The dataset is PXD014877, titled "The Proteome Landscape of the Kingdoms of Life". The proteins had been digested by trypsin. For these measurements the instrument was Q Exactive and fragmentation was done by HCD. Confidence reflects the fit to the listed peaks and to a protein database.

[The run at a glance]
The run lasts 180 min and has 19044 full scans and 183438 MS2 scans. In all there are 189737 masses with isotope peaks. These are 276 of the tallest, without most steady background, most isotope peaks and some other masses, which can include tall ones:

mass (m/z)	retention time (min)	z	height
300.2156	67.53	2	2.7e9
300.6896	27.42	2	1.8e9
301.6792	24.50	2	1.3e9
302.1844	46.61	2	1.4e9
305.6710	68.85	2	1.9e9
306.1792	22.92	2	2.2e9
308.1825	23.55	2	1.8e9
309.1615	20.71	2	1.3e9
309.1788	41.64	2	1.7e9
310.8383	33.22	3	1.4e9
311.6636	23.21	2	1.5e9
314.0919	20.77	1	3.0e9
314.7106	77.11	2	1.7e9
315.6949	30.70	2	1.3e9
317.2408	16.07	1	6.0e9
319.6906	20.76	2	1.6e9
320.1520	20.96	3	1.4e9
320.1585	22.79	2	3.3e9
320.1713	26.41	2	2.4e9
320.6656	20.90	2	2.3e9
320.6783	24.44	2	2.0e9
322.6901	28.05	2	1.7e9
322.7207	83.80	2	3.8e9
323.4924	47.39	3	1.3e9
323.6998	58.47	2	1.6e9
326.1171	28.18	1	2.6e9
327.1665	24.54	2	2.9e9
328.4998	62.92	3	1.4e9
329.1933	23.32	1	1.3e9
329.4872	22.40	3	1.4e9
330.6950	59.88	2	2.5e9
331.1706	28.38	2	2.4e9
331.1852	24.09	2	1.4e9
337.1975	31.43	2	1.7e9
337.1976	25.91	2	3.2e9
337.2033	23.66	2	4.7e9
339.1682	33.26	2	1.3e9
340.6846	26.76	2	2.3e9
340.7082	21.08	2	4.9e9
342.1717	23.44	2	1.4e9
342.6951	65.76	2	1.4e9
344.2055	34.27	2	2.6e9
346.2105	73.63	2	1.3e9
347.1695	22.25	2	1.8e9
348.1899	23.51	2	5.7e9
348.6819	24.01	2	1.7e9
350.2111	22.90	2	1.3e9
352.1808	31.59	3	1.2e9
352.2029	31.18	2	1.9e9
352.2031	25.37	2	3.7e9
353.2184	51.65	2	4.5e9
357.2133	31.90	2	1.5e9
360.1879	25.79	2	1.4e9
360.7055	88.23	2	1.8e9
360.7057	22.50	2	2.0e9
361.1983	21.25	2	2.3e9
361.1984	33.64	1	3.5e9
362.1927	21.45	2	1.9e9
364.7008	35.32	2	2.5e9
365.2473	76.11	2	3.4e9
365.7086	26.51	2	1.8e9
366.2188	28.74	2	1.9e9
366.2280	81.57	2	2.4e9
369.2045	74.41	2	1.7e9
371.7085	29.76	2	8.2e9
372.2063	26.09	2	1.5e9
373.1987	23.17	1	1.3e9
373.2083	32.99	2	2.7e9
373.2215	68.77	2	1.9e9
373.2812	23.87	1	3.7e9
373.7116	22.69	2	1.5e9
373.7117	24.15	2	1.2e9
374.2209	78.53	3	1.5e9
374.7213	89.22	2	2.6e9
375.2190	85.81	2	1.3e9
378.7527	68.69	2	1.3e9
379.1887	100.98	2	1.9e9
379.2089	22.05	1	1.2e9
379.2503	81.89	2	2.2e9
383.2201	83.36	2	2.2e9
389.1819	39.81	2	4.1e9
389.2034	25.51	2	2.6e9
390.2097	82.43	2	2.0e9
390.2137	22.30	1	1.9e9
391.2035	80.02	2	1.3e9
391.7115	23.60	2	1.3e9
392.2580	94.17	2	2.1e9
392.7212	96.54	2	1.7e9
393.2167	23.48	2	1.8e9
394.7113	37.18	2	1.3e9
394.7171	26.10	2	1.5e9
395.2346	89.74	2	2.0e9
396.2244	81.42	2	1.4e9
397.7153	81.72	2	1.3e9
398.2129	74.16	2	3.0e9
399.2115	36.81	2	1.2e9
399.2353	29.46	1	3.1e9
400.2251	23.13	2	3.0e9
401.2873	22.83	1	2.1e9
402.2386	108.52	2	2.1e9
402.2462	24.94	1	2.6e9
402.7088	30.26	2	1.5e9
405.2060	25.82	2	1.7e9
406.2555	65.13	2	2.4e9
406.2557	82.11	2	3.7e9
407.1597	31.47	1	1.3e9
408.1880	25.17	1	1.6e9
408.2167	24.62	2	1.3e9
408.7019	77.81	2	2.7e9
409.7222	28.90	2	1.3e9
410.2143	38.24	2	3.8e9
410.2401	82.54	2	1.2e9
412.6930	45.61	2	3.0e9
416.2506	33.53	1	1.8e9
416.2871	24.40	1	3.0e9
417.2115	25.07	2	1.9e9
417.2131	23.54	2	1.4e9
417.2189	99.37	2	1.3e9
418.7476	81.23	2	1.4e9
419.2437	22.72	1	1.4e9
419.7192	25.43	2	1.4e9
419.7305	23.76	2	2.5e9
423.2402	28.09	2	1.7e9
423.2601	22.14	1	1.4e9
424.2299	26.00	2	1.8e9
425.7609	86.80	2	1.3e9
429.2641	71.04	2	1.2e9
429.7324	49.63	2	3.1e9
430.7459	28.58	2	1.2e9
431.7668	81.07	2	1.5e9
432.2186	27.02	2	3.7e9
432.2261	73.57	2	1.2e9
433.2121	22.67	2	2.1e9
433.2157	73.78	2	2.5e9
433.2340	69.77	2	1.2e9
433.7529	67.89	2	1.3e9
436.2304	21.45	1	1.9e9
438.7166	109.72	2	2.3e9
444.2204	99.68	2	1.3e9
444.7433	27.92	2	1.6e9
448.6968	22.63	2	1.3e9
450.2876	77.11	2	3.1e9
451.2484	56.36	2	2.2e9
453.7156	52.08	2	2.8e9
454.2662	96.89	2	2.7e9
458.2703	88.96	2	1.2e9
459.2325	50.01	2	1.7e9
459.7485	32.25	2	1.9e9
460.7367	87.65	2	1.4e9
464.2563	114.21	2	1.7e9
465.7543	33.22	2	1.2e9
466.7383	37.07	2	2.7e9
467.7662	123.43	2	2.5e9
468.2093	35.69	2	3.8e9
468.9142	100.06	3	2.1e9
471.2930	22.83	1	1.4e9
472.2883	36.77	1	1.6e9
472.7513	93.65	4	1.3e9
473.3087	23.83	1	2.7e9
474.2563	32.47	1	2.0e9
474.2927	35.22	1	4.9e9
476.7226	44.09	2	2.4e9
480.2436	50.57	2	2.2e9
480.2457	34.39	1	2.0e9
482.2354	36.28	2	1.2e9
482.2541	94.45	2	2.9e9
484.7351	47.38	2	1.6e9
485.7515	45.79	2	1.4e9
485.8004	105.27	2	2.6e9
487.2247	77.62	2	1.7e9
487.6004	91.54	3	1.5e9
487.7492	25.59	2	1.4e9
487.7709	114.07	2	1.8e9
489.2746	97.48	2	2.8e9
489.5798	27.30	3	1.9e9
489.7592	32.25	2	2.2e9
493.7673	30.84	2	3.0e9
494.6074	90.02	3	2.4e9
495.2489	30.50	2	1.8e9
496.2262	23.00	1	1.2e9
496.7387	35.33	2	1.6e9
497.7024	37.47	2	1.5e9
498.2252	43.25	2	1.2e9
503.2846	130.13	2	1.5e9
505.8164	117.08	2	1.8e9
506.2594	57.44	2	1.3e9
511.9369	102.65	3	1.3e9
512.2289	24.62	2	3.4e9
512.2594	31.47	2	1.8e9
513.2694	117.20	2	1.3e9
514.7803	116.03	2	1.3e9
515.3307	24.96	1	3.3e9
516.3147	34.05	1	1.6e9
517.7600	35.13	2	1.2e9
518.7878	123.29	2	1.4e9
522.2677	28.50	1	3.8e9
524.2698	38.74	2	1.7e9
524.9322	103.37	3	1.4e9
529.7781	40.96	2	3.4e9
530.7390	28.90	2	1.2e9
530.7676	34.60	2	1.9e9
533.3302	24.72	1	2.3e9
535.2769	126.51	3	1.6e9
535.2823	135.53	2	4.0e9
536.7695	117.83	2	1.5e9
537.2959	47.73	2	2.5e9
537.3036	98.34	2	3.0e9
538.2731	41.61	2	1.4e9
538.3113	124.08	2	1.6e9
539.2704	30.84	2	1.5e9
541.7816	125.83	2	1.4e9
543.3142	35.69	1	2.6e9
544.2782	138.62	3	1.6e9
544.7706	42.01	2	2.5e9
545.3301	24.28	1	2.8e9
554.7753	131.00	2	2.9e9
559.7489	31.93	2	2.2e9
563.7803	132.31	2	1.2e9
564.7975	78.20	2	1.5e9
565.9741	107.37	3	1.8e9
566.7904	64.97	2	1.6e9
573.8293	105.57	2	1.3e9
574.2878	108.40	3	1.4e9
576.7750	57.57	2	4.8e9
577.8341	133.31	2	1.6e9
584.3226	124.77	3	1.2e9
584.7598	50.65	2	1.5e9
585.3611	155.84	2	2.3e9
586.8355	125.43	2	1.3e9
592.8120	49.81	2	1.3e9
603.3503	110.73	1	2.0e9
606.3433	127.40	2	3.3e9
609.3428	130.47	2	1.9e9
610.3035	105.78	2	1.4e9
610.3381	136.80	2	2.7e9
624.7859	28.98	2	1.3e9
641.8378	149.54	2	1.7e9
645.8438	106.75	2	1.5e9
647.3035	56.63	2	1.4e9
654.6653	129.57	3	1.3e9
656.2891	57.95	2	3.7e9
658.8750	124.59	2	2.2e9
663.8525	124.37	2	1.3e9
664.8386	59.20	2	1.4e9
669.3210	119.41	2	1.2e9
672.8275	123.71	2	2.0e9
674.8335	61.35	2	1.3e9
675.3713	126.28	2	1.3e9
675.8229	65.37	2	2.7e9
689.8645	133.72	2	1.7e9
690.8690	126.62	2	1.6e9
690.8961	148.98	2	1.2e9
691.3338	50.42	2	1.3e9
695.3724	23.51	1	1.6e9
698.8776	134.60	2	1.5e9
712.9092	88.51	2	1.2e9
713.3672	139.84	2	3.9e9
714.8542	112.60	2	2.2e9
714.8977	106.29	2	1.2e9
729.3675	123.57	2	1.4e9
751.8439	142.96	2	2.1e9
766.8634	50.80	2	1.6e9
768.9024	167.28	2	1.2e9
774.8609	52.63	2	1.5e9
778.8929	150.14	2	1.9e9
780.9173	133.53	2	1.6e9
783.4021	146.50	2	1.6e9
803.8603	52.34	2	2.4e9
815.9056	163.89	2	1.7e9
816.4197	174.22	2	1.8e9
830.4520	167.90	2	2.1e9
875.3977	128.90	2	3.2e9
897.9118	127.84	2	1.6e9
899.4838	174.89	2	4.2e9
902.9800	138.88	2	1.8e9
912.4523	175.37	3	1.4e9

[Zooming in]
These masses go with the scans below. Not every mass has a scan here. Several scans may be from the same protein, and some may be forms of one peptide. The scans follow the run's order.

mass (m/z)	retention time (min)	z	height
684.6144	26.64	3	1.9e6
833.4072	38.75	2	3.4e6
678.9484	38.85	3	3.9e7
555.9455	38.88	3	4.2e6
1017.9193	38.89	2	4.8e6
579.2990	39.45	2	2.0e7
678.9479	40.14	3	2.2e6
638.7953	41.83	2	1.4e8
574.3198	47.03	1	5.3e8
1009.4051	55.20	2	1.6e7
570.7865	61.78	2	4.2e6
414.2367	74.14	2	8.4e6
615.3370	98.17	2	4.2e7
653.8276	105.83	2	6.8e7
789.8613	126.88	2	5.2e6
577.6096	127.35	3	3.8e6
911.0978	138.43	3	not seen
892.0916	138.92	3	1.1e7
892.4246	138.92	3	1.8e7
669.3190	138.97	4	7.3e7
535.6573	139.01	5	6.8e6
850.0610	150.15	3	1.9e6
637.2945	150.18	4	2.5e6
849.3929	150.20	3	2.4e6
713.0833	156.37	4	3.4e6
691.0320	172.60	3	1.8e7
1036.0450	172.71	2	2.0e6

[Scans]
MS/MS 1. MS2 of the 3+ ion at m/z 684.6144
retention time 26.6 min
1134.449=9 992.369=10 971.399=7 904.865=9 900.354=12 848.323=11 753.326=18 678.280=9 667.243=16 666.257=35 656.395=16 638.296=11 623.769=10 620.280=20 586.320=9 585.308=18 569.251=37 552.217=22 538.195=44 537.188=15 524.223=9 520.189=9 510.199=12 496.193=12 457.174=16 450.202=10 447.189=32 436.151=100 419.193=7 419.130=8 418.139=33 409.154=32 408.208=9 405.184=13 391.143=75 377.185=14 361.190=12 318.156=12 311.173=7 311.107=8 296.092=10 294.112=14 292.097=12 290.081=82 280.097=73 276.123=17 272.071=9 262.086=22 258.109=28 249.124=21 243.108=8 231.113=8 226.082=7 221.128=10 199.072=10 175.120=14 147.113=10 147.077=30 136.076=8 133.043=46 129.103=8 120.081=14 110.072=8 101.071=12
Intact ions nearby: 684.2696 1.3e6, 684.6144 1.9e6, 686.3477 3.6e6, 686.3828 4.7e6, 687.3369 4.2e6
Possible sequences:
1. QNIDGDHNDAAM(ox)DTESSSK at M+1, 0.90
Marked peaks:
y7+: 753.326
y8+: 900.354
b9-H2O++: 496.193
a1+: 101.071
y16++: 848.323
y6+: 638.296
b9-NH3+: 992.369
y1+: 147.113
parent-H2O+++: 678.280
y4+: 408.208
y17++: 904.865
b11-NH3+: 1134.449
b2+: 243.108
y1-H2O+: 129.103
imm(H): 110.072
y9+: 971.399
b2-NH3+: 226.082

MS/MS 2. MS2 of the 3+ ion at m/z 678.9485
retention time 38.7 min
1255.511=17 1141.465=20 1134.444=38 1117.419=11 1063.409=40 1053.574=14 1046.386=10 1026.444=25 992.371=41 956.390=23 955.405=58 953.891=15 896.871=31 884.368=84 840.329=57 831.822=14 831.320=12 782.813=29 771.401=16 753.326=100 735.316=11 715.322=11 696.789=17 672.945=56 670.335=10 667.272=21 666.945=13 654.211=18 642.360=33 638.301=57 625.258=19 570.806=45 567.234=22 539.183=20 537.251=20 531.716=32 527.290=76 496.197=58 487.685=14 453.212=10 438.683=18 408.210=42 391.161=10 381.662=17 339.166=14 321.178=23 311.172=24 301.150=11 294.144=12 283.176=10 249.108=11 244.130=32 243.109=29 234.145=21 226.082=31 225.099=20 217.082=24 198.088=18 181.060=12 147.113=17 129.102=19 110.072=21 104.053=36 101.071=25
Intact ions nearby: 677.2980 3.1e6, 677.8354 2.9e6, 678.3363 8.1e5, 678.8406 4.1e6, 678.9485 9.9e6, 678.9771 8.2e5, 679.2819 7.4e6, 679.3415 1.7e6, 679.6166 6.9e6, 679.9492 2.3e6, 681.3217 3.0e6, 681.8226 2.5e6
Possible sequences:
1. QNIDGDHNDAAMDTESSSK, 0.99
Marked peaks:
y7+: 753.326
y8+: 884.368
b9-H2O++: 496.197
y9+: 955.405
y16++: 840.329
y6+: 638.301
parent-H2O+++: 672.945
y4+: 408.210
b9-NH3+: 992.371
b10-NH3+: 1063.409
b11-NH3+: 1134.444
imm(M): 104.053
b10-H2O++: 531.716
y17++: 896.871
b2-NH3+: 226.082
y15++: 782.813
b2+: 243.109
y10+: 1026.444
a1+: 101.071
int(DT): 217.082
y3+: 321.178
b11-H2O++: 567.234
imm(H): 110.072
y2+: 234.145
y5+: 537.251
y11+: 1141.465
b2-H2O+: 225.099
y1-H2O+: 129.102
b6-H2O+: 625.258
b8-H2O++: 438.683
b7-H2O++: 381.662
y12+: 1255.511
y1+: 147.113
y13++: 696.789
y18++: 953.891
b3-NH3+: 339.166
y16-H2O++ isotope: 831.822
y16-H2O++: 831.320
y7-H2O+: 735.316
b4-H2O+: 453.212

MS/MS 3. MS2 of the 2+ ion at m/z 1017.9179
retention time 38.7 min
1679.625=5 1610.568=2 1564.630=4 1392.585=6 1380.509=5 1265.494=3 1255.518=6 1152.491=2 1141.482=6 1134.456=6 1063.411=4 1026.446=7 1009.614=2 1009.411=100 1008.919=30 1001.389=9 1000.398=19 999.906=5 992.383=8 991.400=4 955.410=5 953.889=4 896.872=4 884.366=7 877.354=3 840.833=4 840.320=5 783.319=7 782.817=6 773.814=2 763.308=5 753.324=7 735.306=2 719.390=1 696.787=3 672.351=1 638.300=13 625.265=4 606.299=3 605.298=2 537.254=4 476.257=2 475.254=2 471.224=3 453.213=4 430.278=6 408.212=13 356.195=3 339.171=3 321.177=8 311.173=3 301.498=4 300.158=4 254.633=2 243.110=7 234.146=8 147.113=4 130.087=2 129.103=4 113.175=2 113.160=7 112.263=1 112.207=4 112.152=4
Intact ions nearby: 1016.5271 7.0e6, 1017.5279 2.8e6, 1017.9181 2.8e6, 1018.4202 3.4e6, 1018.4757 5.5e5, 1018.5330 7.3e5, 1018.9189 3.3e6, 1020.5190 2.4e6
The same neutral mass as scan 2, in a different charge state and at about the same time. The peaks in common include scan 2's y10+, y11+, y12+, y13++, y15++, y16++, y17++ and y18++.
Possible sequences:
1. QNIDGDHNDAAMDTESSSK, 0.99
Marked peaks:
b9+: 1009.411
parent-H2O++: 1008.919
y6+: 638.300
y4+: 408.212
y3+: 321.177
y2+: 234.146
b9-NH3+: 992.383
y10+: 1026.446
y7+: 753.324
y8+: 884.366
y15++ isotope: 783.319
b2+: 243.110
y13+: 1392.585
b11-NH3+: 1134.456
y12+: 1255.518
y15++: 782.817
y11+: 1141.482
y16++: 840.320
b13-NH3+: 1380.509
y9+: 955.410
b7-NH3+: 763.308
y16+: 1679.625
b10-NH3+: 1063.411
y15+: 1564.630
b9-H2O+: 991.400
y1+: 147.113
b4-H2O+: 453.213
y17++: 896.872
b6-H2O+: 625.265
y18++: 953.889
y5+: 537.254
y1-H2O+: 129.103
b3+: 356.195
b3-NH3+: 339.171
b12-NH3+: 1265.494
b8-NH3+: 877.354
b4+: 471.224
y13++: 696.787
y7-H2O+: 735.306
y15-H2O++: 773.814
y1-NH3+: 130.087

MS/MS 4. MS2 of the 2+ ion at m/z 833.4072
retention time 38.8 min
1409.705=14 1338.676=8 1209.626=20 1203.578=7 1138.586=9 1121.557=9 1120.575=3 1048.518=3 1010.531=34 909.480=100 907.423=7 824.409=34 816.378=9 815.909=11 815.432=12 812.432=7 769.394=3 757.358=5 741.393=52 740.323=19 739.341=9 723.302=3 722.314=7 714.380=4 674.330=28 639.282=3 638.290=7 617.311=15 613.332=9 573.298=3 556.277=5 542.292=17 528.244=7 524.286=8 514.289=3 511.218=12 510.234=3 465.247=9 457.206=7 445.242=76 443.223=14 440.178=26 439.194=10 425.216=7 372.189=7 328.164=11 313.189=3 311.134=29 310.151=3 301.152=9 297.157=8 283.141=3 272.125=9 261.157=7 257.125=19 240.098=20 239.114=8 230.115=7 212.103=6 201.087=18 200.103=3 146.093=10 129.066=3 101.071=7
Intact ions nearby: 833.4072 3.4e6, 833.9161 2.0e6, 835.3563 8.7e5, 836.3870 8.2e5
Possible sequences:
1. QQAEAQTPAPAQPSGGK, 0.90
Marked peaks:
y10+: 909.480
y5+: 445.242
y8+: 741.393
parent-H2O++: 824.409
y11+: 1010.531
b3-NH3+: 311.134
b4-NH3+: 440.178
y13+: 1209.626
b2-NH3+: 240.098
b2+: 257.125
b7-NH3+: 740.323
int(AE): 201.087
y15+: 1409.705
b5-NH3+: 511.218
b3+: 328.164
b4-H2O+: 439.194
y12-NH3+: 1121.557
y12+: 1138.586
int(AQT): 301.152
b7-H2O+: 739.341
int(AEA): 272.125
int(PAPAQ): 465.247
y14+: 1338.676
b2-H2O+: 239.114
int(PAQ): 297.157
b5+: 528.244
b6-H2O+: 638.290
int(QT): 230.115
b12-H2O+: 1203.578
a1+: 101.071
y9+: 812.432
y3+: 261.157
b4+: 457.206
b9-H2O+: 907.423
int(QT-H2O): 212.103
y6-NH3+: 556.277
b7+: 757.358
int(AQT-H2O): 283.141
y16++: 769.394
b5-H2O+: 510.234
b6-NH3+: 639.282
int(QA): 200.103
b3-H2O+: 310.151
y6+: 573.298
y12-H2O+: 1120.575

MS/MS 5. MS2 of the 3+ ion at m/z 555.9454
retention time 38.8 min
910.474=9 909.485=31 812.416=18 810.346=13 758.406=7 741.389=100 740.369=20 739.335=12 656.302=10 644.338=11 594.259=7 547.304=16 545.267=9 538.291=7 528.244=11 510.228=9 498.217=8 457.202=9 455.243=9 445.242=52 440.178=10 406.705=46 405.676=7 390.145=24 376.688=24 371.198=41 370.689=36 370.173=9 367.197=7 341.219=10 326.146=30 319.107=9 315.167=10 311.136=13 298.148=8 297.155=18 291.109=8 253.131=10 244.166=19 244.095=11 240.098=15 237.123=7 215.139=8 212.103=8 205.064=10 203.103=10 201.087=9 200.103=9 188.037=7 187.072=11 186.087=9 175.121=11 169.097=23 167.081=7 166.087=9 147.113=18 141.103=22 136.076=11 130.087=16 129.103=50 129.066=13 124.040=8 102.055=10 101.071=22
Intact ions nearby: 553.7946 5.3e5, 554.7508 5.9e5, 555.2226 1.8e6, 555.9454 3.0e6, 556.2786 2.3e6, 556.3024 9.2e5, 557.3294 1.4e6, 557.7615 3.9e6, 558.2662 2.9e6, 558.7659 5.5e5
The same neutral mass as scan 4, at another charge and at about the same time. Shared peaks include that scan's b4+, b5+, y5+, y8+, y9+ and y10+.
Possible sequences:
1. QQAEAQTPAPAQPSGGK, 0.99
Marked peaks:
y8+: 741.389
y5+: 445.242
y1-H2O+: 129.103
y8++: 371.198
y10+: 909.485
a1+: 101.071
int(PAQ): 297.155
y1+: 147.113
y9+: 812.416
y1-NH3+: 130.087
b2-NH3+: 240.098
b3-NH3+: 311.136
b7-H2O+: 739.335
b5+: 528.244
y7+: 644.338
imm(E): 102.055
b4-NH3+: 440.178
b6+: 656.302
b4+: 457.202
b5-H2O+: 510.228
int(QPSG): 370.173
y4-NH3++: 166.087
y10++: 455.243
int(TPAP): 367.197

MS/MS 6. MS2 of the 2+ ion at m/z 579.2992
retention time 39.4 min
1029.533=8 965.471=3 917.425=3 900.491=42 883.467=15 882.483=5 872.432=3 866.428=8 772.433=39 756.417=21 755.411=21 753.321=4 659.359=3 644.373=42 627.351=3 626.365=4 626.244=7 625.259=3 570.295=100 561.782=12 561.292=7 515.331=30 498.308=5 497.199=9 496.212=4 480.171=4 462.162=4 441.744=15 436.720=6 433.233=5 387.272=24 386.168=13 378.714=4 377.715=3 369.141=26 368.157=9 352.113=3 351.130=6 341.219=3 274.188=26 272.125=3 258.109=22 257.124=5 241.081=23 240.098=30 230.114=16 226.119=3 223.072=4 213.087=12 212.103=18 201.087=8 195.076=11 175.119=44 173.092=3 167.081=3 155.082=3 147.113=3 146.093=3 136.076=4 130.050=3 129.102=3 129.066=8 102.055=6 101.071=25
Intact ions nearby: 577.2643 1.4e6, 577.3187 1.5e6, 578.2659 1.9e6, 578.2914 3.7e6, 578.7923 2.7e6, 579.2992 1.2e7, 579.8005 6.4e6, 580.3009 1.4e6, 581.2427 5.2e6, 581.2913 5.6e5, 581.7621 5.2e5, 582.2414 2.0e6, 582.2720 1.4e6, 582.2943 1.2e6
Possible sequences:
1. QEQQEQLVR, 0.99
Marked peaks:
parent-H2O++: 570.295
y1+: 175.119
y5+: 644.373
y7+: 900.491
y6+: 772.433
y4+: 515.331
b2-H2O+: 240.098
b3-NH3+: 369.141
y2+: 274.188
a1+: 101.071
y3+: 387.272
b2-NH3+: 241.081
b2+: 258.109
y6-NH3+: 755.411
a2+: 230.114
y7-NH3+: 883.467
y7-H2O++: 441.744
b3+: 386.168
b3-H2O+: 368.157
b4-NH3+: 497.199
y8+: 1029.533
b5-NH3+: 626.244
imm(E): 102.055
y4-NH3+: 498.308
y7-H2O+: 882.483
int(QQ): 257.124
y5-H2O+: 626.365
b4-H2O+: 496.212
b6-H2O+: 753.321
b8-H2O+: 965.471
y6-H2O++: 377.715
y5-NH3+: 627.351
b5-H2O+: 625.259
int(QLV): 341.219

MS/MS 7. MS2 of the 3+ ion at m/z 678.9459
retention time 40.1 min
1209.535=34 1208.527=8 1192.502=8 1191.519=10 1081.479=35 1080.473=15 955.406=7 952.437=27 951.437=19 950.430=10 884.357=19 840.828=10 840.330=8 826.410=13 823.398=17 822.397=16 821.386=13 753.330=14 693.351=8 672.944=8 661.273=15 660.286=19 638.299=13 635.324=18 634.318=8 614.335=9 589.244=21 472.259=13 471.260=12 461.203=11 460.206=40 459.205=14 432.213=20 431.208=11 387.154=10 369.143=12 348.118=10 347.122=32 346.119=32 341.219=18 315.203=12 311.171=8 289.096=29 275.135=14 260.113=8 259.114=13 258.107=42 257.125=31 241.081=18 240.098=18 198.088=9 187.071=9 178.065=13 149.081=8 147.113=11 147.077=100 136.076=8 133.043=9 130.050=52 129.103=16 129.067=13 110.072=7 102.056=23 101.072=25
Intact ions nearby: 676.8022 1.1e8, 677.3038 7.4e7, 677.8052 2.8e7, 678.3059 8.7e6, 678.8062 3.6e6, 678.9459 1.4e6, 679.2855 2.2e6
Same neutral mass as scan 3, at another charge. Shared peaks include that scan's y1+, y6+, y7+, y9+ and y16++.
Possible sequences:
1. QNIDGDHNDAAMDTESSSK, 0.90
Marked peaks:
a1+: 101.072
imm(E): 102.056
y1-H2O+: 129.103
y7+: 753.330
y6+: 638.299
y1+: 147.113
y16++ isotope: 840.828
y16++: 840.330
parent-H2O+++: 672.944
imm(H): 110.072
y9+: 955.406

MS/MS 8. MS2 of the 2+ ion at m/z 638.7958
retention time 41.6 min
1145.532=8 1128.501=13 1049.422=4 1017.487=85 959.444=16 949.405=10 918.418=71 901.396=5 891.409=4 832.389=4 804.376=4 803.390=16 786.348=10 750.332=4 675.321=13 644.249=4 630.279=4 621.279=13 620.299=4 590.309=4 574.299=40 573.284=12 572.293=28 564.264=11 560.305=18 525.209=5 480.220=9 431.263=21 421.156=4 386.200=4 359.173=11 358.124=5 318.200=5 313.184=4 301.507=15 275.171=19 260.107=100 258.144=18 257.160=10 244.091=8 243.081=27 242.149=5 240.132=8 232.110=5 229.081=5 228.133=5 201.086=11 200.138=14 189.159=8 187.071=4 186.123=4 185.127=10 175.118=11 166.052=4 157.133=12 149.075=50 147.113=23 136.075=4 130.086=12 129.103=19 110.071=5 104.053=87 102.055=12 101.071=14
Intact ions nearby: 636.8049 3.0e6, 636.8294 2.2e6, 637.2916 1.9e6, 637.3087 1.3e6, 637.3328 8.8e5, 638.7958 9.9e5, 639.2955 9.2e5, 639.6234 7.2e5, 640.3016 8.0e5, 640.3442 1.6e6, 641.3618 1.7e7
Possible sequences:
1. MQVDQDEGVQK, 0.99
Marked peaks:
b2+: 260.107
imm(M): 104.053
y9+: 1017.487
y8+: 918.418
b2-NH3+: 243.081
y1+: 147.113
y4+: 431.263
y1-H2O+: 129.103
y2+: 275.171
y2-NH3+: 258.144
y5+: 560.305
y7+: 803.390
imm(Q): 101.071
int(QV-CO): 200.138
y1-NH3+: 130.086
imm(E): 102.055
b3+: 359.173
y2-H2O+: 257.160
int(DQ): 244.091
a2+: 232.110
int(QV): 228.133
y8-NH3+: 901.396
int(EG): 187.071
parent-NH3++: 630.279

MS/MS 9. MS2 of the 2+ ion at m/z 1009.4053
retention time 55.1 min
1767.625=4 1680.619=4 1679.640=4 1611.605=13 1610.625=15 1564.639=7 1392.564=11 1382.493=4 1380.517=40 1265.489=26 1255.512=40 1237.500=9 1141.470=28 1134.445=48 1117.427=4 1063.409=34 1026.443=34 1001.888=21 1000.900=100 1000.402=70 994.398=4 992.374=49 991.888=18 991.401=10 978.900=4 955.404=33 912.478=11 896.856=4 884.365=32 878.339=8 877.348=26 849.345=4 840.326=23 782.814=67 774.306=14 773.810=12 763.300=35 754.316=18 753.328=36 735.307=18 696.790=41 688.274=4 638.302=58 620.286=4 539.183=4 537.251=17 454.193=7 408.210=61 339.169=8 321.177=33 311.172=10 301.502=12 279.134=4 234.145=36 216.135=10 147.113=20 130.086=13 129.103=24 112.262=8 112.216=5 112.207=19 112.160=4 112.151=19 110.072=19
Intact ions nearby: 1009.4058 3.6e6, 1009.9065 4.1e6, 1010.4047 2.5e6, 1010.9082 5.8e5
Relative to scan 7, this peptide measures about 17.02 Da lighter. The peaks in common include scan 7's y1+, y6+, y7+, y9+ and y16++.
Possible sequences:
1. (pyro)-QNIDGDHNDAAMDTESSSK, 0.99
Marked peaks:
parent-NH3++: 1000.900
parent-H2O++: 1000.402
y15++: 782.814
y4+: 408.210
y6+: 638.302
b9+: 992.374
b11+: 1134.445
y13++: 696.790
y12+: 1255.512
b13+: 1380.517
y2+: 234.145
y7+: 753.328
b7+: 763.300
y10+: 1026.443
b10+: 1063.409
y3+: 321.177
y9+: 955.404
y8+: 884.365
y11+: 1141.470
b8+: 877.348
b12+: 1265.489
y1-H2O+: 129.103
y16++: 840.326
y1+: 147.113
imm(H): 110.072
a7+: 735.307
y5+: 537.251
y15-NH3++: 774.306
y1-NH3+: 130.086
y15-H2O++: 773.810
y13+: 1392.564
a3+: 311.172
y2-H2O+: 216.135
y12-H2O+: 1237.500
b3+: 339.169
y15+: 1564.639
b4+: 454.193
y16+: 1679.640
b16-NH3+: 1680.619
b11-NH3+: 1117.427
y6-H2O+: 620.286
a8+: 849.345
b17-NH3+: 1767.625
y13-NH3++: 688.274

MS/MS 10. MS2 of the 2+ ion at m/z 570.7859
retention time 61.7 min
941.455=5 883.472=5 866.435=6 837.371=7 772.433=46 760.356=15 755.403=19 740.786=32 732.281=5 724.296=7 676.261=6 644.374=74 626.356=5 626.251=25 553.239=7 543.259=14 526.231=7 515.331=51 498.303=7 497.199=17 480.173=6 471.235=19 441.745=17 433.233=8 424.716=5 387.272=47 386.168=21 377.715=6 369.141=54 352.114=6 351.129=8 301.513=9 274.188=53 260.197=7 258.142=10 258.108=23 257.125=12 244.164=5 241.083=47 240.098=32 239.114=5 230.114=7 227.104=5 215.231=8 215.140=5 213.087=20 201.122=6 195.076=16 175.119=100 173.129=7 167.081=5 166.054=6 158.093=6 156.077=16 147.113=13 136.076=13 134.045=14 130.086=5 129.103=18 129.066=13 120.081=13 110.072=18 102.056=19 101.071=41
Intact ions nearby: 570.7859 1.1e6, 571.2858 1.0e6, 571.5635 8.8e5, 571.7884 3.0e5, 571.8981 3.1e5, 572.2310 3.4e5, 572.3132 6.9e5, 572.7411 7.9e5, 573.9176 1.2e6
Relative to scan 6, this peptide measures about 17.03 Da lighter. Shared peaks include that scan's y1+, y2+, y3+, y4+, y5+ and y6+. Shifted by that mass: scan 6's b2+ to 241.083, b3+ to 369.141.
Possible sequences:
1. (pyro)-QEQQEQLVR, 0.99
Marked peaks:
y1+: 175.119
y5+: 644.374
b3+: 369.141
y2+: 274.188
y4+: 515.331
y3+: 387.272
b2+: 241.083
y6+: 772.433
imm(Q): 101.071
int(EQ-H2O): 240.098
int(EQ): 258.108
int(EQQ): 386.168
a2+: 213.087
y6-NH3+: 755.403
imm(E): 102.056
y7-H2O++: 441.745
b4+: 497.199
int(QQ): 257.125
b3-H2O+: 351.129
y4-NH3+: 498.303
int(EQ-CO): 230.114
b3-NH3+: 352.114
y1-NH3+: 158.093
y6-H2O++: 377.715
b4-NH3+: 480.173
y7-NH3+: 883.472

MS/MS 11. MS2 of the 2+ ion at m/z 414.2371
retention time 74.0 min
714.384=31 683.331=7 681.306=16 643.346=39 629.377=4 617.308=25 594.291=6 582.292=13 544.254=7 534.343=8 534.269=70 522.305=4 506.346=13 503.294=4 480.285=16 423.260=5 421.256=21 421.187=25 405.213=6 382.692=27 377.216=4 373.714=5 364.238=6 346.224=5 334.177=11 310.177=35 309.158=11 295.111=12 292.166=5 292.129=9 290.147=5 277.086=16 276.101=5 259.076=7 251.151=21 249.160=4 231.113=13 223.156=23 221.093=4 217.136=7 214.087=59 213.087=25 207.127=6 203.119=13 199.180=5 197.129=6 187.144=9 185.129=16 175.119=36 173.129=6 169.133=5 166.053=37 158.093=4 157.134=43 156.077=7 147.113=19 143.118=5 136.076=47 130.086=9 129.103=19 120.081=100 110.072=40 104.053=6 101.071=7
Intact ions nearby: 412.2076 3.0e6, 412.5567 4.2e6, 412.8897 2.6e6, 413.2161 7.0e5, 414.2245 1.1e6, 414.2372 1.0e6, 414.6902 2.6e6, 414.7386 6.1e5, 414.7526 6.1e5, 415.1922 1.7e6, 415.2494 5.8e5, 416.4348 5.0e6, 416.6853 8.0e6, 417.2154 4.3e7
Possible sequences:
1. LAYGIYK, 0.99
Marked peaks:
imm(Y): 136.076
a2+: 157.134
y5+: 643.346
y2+: 310.177
y6+: 714.384
y1+: 147.113
y1-H2O+: 129.103
b2+: 185.129
y4+: 480.285
int(YGI): 334.177
y1-NH3+: 130.086
int(AYG): 292.129
b4+: 405.213
y3+: 423.260
y2-H2O+: 292.166
a4+: 377.216

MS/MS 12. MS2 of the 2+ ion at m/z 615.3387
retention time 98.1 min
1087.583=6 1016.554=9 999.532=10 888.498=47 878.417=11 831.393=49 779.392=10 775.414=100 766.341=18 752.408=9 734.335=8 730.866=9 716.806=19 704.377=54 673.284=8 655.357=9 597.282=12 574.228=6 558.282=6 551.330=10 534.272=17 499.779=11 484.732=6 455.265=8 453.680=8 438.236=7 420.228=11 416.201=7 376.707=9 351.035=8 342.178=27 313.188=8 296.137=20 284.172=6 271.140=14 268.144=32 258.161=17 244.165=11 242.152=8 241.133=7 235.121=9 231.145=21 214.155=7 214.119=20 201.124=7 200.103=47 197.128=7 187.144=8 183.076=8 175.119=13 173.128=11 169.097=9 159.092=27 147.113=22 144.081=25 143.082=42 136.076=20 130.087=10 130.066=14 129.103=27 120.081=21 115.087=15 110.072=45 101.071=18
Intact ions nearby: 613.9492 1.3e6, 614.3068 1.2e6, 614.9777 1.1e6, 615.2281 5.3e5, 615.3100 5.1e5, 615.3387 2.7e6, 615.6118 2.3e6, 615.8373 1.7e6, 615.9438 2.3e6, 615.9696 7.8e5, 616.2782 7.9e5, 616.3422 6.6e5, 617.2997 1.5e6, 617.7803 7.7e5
Possible sequences:
1. AAAQIAGLNC(cam)LK, 0.99
Marked peaks:
y7+: 775.414
y6+: 704.377
y8+: 888.498
b2+: 143.082
y1-H2O+: 129.103
b4+: 342.178
y1+: 147.113
b3+: 214.119
imm(Q): 101.071
y4+: 534.272
a2+: 115.087
int(AAQ): 271.140
y3+: 420.228
y9-NH3+: 999.532
y1-NH3+: 130.087
y9+: 1016.554
b5+: 455.265
int(IAG): 242.152
int(AQI): 313.188
b5-NH3+: 438.236

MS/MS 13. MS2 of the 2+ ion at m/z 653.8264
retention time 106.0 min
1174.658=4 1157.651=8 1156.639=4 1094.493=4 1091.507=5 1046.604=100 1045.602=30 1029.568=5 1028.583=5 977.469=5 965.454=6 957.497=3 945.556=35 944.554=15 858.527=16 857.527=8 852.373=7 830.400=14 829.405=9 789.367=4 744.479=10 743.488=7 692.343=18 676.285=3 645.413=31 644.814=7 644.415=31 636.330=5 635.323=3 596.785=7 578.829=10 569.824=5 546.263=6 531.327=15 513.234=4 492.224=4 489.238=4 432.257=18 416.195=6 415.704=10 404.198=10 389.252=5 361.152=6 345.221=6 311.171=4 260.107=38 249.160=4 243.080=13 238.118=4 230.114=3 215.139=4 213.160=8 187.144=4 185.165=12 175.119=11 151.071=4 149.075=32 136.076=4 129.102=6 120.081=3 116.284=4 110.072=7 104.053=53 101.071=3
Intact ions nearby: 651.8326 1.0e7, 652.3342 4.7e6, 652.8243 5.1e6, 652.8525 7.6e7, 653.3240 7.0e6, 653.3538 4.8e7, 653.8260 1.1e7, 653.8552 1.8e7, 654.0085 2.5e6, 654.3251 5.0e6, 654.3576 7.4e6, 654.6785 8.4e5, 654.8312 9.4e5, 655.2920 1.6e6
Possible sequences:
1. VLELC(cam)SIAC(cam)NK, 0.90
Marked peaks:
y6+: 692.343
a2+: 185.165
b2+: 213.160
y7+: 852.373
y1-H2O+: 129.102
y8+: 965.454
y9+: 1094.493
y4+: 492.224

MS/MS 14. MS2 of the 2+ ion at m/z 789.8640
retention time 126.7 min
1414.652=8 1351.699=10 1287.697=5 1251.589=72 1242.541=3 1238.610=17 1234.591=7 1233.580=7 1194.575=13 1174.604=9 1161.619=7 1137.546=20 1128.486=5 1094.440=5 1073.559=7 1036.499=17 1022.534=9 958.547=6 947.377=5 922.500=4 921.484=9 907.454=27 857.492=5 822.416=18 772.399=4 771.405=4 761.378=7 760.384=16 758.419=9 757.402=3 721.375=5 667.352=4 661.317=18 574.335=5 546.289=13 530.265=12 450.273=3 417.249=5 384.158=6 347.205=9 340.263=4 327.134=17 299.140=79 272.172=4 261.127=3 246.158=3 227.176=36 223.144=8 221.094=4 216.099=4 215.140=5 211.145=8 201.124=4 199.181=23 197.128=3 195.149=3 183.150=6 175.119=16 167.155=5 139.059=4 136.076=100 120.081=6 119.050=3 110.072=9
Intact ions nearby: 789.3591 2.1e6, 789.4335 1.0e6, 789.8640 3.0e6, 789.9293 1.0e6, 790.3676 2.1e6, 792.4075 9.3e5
Possible sequences:
1. YYGGTEFVDELER at M+1, 0.99
Marked peaks:
imm(Y): 136.076
a2+: 299.140
y11+: 1251.589
y7+: 907.454
y9+: 1137.546
y5+: 661.317
y8+: 1036.499
b2+: 327.134
y1+: 175.119
y6+: 760.384
y4+: 546.289
y10+: 1194.575
y12+: 1414.652
y11-H2O+ isotope: 1234.591
y11-H2O+: 1233.580
imm(F): 120.081
b3+: 384.158
y3+: 417.249
int(GGT): 216.099
int(YG): 221.094

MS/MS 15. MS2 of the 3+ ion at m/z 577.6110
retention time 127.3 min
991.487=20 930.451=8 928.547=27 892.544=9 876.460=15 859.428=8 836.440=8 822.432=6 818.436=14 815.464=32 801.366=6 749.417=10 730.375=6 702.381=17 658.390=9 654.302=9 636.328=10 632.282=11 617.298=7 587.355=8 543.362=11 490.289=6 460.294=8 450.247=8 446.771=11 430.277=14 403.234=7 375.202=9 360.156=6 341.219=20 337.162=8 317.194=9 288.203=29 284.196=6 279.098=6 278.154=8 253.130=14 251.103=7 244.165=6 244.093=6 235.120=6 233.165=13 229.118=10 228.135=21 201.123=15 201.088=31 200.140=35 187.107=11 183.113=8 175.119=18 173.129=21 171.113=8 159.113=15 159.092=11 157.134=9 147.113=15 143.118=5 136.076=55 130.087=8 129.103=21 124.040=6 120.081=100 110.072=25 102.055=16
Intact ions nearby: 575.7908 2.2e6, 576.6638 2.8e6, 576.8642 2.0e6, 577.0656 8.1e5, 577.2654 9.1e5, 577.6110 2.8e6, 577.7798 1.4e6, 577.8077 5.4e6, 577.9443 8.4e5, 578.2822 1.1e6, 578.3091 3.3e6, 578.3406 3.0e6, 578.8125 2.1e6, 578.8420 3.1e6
Possible sequences:
1. KEPFDLEAFYTHPH, 0.85
2. other, 0.15
Marked peaks:
imm(F): 120.081
imm(Y): 136.076
imm(H): 110.072
a6+: 702.381
imm(E): 102.055
y2+: 253.130
y5+: 654.302
b7+: 859.428
b8+: 930.451
b5+: 617.298
y6+: 801.366
b6+: 730.375
y2-H2O+: 235.120
int(PFD): 360.156

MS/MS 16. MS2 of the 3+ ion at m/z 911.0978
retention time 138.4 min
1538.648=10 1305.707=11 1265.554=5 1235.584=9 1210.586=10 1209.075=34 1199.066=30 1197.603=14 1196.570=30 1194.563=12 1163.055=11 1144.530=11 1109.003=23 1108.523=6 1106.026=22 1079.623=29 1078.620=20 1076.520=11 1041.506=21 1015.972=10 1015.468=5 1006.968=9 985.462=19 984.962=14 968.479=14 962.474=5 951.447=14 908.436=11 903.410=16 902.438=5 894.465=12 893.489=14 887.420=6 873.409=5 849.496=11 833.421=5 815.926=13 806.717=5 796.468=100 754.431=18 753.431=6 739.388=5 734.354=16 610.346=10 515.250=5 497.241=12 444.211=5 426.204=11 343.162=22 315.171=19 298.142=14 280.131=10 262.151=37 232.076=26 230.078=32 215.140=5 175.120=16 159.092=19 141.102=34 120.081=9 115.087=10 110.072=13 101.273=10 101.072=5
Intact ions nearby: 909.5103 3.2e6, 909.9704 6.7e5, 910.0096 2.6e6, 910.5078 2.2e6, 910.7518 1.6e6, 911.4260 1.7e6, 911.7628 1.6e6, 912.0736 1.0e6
Possible sequences:
1. K(cam)EPFDLEAFYTHPHEVPYPDSR, 0.30
2. other, 0.70
Marked peaks:
y2+: 262.151
y20++: 1209.075
y10+: 1196.570
b2+: 315.171
y1+: 175.120
y6+: 734.354
b2-NH3+: 298.142
imm(H): 110.072
y15++: 908.436
imm(F): 120.081
b20++: 1235.584
y7+: 833.421
y8+: 962.474

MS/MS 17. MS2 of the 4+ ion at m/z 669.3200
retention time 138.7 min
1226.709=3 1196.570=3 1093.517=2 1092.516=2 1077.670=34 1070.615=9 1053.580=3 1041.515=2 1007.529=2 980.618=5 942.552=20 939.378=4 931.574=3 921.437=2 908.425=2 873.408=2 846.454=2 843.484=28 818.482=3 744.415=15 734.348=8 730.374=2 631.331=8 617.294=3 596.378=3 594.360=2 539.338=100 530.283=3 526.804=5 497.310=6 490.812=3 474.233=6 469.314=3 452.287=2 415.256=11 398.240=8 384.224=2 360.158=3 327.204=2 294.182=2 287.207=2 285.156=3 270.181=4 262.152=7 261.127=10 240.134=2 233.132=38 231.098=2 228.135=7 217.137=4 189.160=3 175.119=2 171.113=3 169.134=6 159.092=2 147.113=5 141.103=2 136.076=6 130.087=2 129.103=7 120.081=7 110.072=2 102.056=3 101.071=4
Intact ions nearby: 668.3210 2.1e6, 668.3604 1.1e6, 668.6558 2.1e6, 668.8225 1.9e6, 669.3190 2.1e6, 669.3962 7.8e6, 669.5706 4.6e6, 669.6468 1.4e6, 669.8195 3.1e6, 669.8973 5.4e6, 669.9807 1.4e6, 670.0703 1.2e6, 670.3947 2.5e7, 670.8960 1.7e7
Relative to scan 15, this peptide measures about 943.44 Da heavier. The peaks in common include scan 15's b5+ and b6+. Shifted by that mass: scan 15's y2+ to 1196.570 (y10+ here).
Possible sequences:
1. KEPFDLEAFYTHPHEVPYPDSR, 0.90
Marked peaks:
y6+: 734.348
imm(F): 120.081
y2+: 262.152
imm(Y): 136.076
y4+: 474.233
y10+: 1196.570
b5+: 617.294
imm(E): 102.056
y1+: 175.119
b15++: 921.437
a3+: 327.204
imm(H): 110.072
b6+: 730.374
b2-H2O+: 240.134
y15++: 908.425
b18-NH3++: 1092.516

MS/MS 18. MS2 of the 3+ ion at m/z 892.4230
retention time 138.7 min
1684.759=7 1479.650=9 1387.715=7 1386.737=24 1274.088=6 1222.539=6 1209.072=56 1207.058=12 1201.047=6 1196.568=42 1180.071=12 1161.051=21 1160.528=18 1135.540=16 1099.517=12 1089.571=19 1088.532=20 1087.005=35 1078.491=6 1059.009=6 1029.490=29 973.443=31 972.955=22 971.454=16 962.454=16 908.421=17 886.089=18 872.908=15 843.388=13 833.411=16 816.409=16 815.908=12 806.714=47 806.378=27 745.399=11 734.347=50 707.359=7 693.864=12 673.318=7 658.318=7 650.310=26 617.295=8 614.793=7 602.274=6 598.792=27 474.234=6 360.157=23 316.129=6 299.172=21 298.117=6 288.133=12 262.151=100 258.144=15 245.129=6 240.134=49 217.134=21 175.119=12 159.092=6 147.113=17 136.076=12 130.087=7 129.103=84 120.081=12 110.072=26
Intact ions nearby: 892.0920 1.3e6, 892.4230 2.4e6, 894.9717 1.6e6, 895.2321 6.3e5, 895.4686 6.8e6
Possible sequences:
1. KEPFDLEAFYTHPHEVPYPDSR at M+1, 0.99
Marked peaks:
y2+: 262.151
y20++: 1209.072
y6+: 734.347
b2-H2O+: 240.134
y20+++ isotope: 806.714
y10+: 1196.568
y18++: 1087.005
y17++: 1029.490
y10++: 598.792
y20+++: 806.378
imm(H): 110.072
y3-NH3+: 360.157
y16++: 972.955
y19++: 1160.528
parent-H2O+++: 886.089
y15++: 908.421
y8+: 962.454
y7+: 833.411
b2+: 258.144
y14++: 872.908
imm(Y): 136.076
imm(F): 120.081
b20++: 1207.058
y9+: 1099.517
y1+: 175.119
b5+: 617.295
int(PFDLEA): 673.318
y11-H2O++: 658.318
y4+: 474.234
y2-NH3+: 245.129
y18-NH3++: 1078.491

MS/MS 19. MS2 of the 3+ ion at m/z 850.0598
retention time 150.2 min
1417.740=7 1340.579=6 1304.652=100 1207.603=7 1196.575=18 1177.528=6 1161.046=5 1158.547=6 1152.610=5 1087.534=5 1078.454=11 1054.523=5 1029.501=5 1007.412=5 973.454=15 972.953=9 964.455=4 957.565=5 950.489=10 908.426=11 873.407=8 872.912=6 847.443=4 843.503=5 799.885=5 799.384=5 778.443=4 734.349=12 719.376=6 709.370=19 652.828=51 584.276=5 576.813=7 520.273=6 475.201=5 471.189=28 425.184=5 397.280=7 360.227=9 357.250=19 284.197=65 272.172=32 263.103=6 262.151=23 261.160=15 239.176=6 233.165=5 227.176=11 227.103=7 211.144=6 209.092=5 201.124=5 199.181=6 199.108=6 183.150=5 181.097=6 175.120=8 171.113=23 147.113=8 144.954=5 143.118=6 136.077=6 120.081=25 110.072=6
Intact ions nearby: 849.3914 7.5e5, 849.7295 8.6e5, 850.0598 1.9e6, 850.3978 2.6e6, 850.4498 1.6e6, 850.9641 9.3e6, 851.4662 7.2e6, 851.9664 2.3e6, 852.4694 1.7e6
Possible sequences:
1. EPFDLEAFYTHPHEVPYPDSR at M+2, 0.99
Marked peaks:
b4-H2O+: 471.189
imm(F): 120.081
y2+: 262.151
y10+: 1196.575
y16++ isotope: 973.454
y6+: 734.349
y15++: 908.426
y16++: 972.953
y14++ isotope: 873.407
y1+: 175.120
b2+: 227.103
imm(Y): 136.077
imm(H): 110.072
y14++: 872.912
a2+: 199.108
b20-H2O++: 1177.528
y13++ isotope: 799.885
b2-H2O+: 209.092
y17++: 1029.501
b5-H2O+: 584.276
y13++: 799.384
y16-NH3++: 964.455

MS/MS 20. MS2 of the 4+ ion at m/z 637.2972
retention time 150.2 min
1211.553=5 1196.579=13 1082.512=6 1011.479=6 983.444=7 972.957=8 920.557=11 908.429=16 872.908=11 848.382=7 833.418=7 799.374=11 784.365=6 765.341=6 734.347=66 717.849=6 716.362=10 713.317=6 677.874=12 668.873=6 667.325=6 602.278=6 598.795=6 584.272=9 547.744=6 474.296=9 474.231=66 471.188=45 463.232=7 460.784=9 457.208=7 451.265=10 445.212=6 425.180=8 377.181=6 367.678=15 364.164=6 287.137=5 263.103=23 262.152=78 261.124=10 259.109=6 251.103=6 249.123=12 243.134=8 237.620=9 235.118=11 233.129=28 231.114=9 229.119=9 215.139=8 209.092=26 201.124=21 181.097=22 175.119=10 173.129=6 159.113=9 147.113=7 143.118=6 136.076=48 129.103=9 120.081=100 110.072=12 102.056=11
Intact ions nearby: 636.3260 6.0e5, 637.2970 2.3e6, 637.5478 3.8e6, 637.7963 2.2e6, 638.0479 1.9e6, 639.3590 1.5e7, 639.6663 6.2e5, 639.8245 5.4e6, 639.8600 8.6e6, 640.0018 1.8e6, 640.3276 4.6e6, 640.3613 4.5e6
Compared with scan 17, this peptide measures about 128.09 Da lighter. The peaks in common include scan 17's y1+, y2+, y4+, y6+, y10+ and y15++. Moved by the same mass: scan 17's b6+ to 602.278 (b5+ here).
Possible sequences:
1. EPFDLEAFYTHPHEVPYPDSR, 0.99
Marked peaks:
imm(F): 120.081
y2+: 262.152
y4+: 474.231
y6+: 734.347
imm(Y): 136.076
b4-H2O+: 471.188
int(PY-CO): 233.129
b2-H2O+: 209.092
int(FD): 263.103
int(DL-CO): 201.124
y15++: 908.429
y6++: 367.678
y10+: 1196.579
imm(H): 110.072
y14++: 872.908
int(HP): 235.118
a1+: 102.056
y13++: 799.374
y1+: 175.119
int(PY): 261.124
y4++: 237.620
b5-H2O+: 584.272
int(DL): 229.119
y16++: 972.957
int(LE-CO): 215.139
int(LE): 243.134
int(PHEV): 463.232
b14-H2O++: 848.382
y7+: 833.418
y4-NH3+: 457.208
int(PHE): 364.164
y10++: 598.795
b6-H2O+: 713.317
b5+: 602.278
y11++: 667.325
y3+: 377.181
y12++: 717.849
y11+++: 445.212

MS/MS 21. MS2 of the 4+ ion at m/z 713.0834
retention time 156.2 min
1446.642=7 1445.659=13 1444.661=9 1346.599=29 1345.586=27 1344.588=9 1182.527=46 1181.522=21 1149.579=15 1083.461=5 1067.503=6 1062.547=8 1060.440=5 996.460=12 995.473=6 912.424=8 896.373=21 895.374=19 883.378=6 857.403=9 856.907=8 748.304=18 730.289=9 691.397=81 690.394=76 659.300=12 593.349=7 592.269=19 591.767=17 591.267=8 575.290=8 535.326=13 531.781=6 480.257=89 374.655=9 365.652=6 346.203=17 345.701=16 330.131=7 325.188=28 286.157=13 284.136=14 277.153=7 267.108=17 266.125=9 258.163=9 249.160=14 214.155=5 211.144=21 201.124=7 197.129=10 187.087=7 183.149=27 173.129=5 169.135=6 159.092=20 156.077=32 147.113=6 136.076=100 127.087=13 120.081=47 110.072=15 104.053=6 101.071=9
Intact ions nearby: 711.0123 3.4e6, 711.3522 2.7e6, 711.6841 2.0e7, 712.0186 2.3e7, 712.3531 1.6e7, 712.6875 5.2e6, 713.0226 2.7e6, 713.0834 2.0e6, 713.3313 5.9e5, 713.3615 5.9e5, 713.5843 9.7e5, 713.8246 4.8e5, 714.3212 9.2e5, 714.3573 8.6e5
Possible sequences: no peptide assigned

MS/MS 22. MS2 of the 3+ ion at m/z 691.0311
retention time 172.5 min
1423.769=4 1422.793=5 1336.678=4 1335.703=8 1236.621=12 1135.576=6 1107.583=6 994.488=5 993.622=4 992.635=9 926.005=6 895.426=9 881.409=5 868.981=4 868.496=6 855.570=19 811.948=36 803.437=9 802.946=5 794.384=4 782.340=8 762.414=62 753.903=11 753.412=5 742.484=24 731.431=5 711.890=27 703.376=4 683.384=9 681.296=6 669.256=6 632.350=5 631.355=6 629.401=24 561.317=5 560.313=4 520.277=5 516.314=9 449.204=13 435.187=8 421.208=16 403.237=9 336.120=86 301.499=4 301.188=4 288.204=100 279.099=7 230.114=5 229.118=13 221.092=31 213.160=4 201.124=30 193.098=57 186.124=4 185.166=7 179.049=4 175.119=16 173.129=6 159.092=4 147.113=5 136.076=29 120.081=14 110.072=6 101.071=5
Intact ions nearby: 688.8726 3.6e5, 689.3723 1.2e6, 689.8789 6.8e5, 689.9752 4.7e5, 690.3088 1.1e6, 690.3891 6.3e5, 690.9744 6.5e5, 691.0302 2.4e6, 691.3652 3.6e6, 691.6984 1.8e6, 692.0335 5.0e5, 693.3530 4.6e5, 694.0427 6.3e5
Possible sequences:
1. GYDIVTGGSDNHLILLDLR, 0.99
Marked peaks:
y2+: 288.204
b3+: 336.120
y14++: 762.414
a2+: 193.098
y15++: 811.948
b2+: 221.092
int(VT): 201.124
imm(Y): 136.076
y13++: 711.890
y5+: 629.401
y6+: 742.484
y7+: 855.570
y1+: 175.119
a4+: 421.208
b4+: 449.204
int(DI): 229.118
y14-NH3++: 753.903
y8+: 992.635
y15-NH3++: 803.437
y12++: 683.384
y4+: 516.314
int(IV-CO): 185.166
int(YD): 279.099
imm(H): 110.072
y16++: 868.496
int(VT-CO): 173.129
y17++: 926.005
y15-H2O++: 802.946
y14-H2O++: 753.412
int(IV): 213.160
y13-NH3++: 703.376

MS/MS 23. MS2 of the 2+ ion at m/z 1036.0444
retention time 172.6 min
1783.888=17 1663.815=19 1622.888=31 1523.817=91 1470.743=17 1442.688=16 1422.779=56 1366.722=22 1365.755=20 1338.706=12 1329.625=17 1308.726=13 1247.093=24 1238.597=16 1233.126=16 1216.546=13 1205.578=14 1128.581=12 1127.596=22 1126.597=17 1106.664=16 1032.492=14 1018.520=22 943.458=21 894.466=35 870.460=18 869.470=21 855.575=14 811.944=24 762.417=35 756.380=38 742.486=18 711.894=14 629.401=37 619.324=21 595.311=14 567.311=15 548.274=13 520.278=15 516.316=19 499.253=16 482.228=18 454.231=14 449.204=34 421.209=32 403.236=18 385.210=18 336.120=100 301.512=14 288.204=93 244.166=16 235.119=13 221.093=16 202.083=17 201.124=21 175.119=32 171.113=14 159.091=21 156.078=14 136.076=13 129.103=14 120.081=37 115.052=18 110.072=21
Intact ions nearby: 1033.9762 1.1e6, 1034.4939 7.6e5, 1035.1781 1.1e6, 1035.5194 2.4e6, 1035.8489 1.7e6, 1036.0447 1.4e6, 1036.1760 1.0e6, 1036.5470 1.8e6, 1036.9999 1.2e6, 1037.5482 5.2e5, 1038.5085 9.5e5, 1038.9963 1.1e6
Same neutral mass as scan 22, at another charge and at about the same time. Shared peaks include that scan's y2+, y4+, y5+, y6+, y7+, y13++, y14++ and y15++.
Possible sequences:
1. GYDIVTGGSDNHLILLDLR, 0.99
Marked peaks:
b3+: 336.120
y2+: 288.204
y14+: 1523.817
y13+: 1422.779
y5+: 629.401
y14++: 762.417
b4+: 449.204
y1+: 175.119
a4+: 421.209
y15+: 1622.888
y15++: 811.944
int(VT): 201.124
imm(H): 110.072
y12+: 1365.755
y4+: 516.316
y6+: 742.486
int(GG): 115.052
y3+: 403.236
int(GGS): 202.083
b17+: 1783.888
b13+: 1329.625
y9+: 1106.664
b14+: 1442.688
b2+: 221.093
a5+: 520.278
y13++: 711.894
y7+: 855.575
b12+: 1216.546
imm(Y): 136.076
y11+: 1308.726
b5+: 548.274

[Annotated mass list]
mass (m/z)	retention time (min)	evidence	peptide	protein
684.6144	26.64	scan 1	QNIDGDHNDAAM(ox)DTESSSK at M+1	Heat shock 70 kDa protein 4L (Q5F3J8)
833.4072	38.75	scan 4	QQAEAQTPAPAQPSGGK	GLE1
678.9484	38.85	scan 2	QNIDGDHNDAAMDTESSSK	Heat shock 70 kDa protein 4L (Q5F3J8)
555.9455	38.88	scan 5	QQAEAQTPAPAQPSGGK	GLE1
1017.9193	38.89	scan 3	QNIDGDHNDAAMDTESSSK	Heat shock 70 kDa protein 4L (Q5F3J8)
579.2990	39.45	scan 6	QEQQEQLVR	GLE1
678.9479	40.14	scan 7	QNIDGDHNDAAMDTESSSK	Heat shock 70 kDa protein 4L (Q5F3J8)
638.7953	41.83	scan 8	MQVDQDEGVQK	Heat shock 70 kDa protein 4L (Q5F3J8)
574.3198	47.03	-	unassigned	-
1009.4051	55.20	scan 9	(pyro)-QNIDGDHNDAAMDTESSSK	Heat shock 70 kDa protein 4L (Q5F3J8)
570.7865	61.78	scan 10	(pyro)-QEQQEQLVR	GLE1
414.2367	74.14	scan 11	LAYGIYK	Heat shock 70 kDa protein 4L (Q5F3J8) (or a close relative)
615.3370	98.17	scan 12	AAAQIAGLNC(cam)LK	Heat shock 70 kDa protein 4L (Q5F3J8)
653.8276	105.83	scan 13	VLELC(cam)SIAC(cam)NK	SHMT1
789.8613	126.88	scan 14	YYGGTEFVDELER at M+1	SHMT1
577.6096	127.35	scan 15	KEPFDLEAFYTHPH	Heat shock 70 kDa protein 4L (Q5F3J8)
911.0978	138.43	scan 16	K(cam)EPFDLEAFYTHPHEVPYPDSR (only a guess)	Heat shock 70 kDa protein 4L (Q5F3J8), if the peptide is right
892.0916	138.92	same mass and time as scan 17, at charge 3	KEPFDLEAFYTHPHEVPYPDSR	Heat shock 70 kDa protein 4L (Q5F3J8)
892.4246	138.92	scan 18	KEPFDLEAFYTHPHEVPYPDSR at M+1	Heat shock 70 kDa protein 4L (Q5F3J8)
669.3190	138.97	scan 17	KEPFDLEAFYTHPHEVPYPDSR	Heat shock 70 kDa protein 4L (Q5F3J8)
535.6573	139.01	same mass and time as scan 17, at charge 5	KEPFDLEAFYTHPHEVPYPDSR	Heat shock 70 kDa protein 4L (Q5F3J8)
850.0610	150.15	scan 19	EPFDLEAFYTHPHEVPYPDSR at M+2	Heat shock 70 kDa protein 4L (Q5F3J8)
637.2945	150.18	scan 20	EPFDLEAFYTHPHEVPYPDSR	Heat shock 70 kDa protein 4L (Q5F3J8)
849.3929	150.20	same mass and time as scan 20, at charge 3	EPFDLEAFYTHPHEVPYPDSR	Heat shock 70 kDa protein 4L (Q5F3J8)
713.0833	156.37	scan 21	unassigned	-
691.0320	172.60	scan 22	GYDIVTGGSDNHLILLDLR	SHMT1
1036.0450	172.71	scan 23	GYDIVTGGSDNHLILLDLR	SHMT1

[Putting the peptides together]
- Scans 1, 2, 3, 7, 8, 9, 11, 12, 15, 17, 18, 19 and 20: 7 peptides of Heat shock 70 kDa protein 4L (RCJMB04_15d24, Q5F3J8). These scans cover residues 158-169, 179-185, 437-458, 501-519 and 530-540 of its 843 residues. 1 of the peptides could also come from a close relative. Scan 16 may belong here too.
- Scans 4, 5, 6 and 10: 2 peptides of mRNA export factor GLE1 (GLE1, A0A8V1AH06). These scans cover residues 180-188 and 384-400 of its 726 residues.
- Scans 13, 14, 22 and 23: 3 peptides of Serine hydroxymethyltransferase (SHMT1, A0A8V0YWC0). These scans cover residues 110-122, 374-392 and 404-414 of its 511 residues.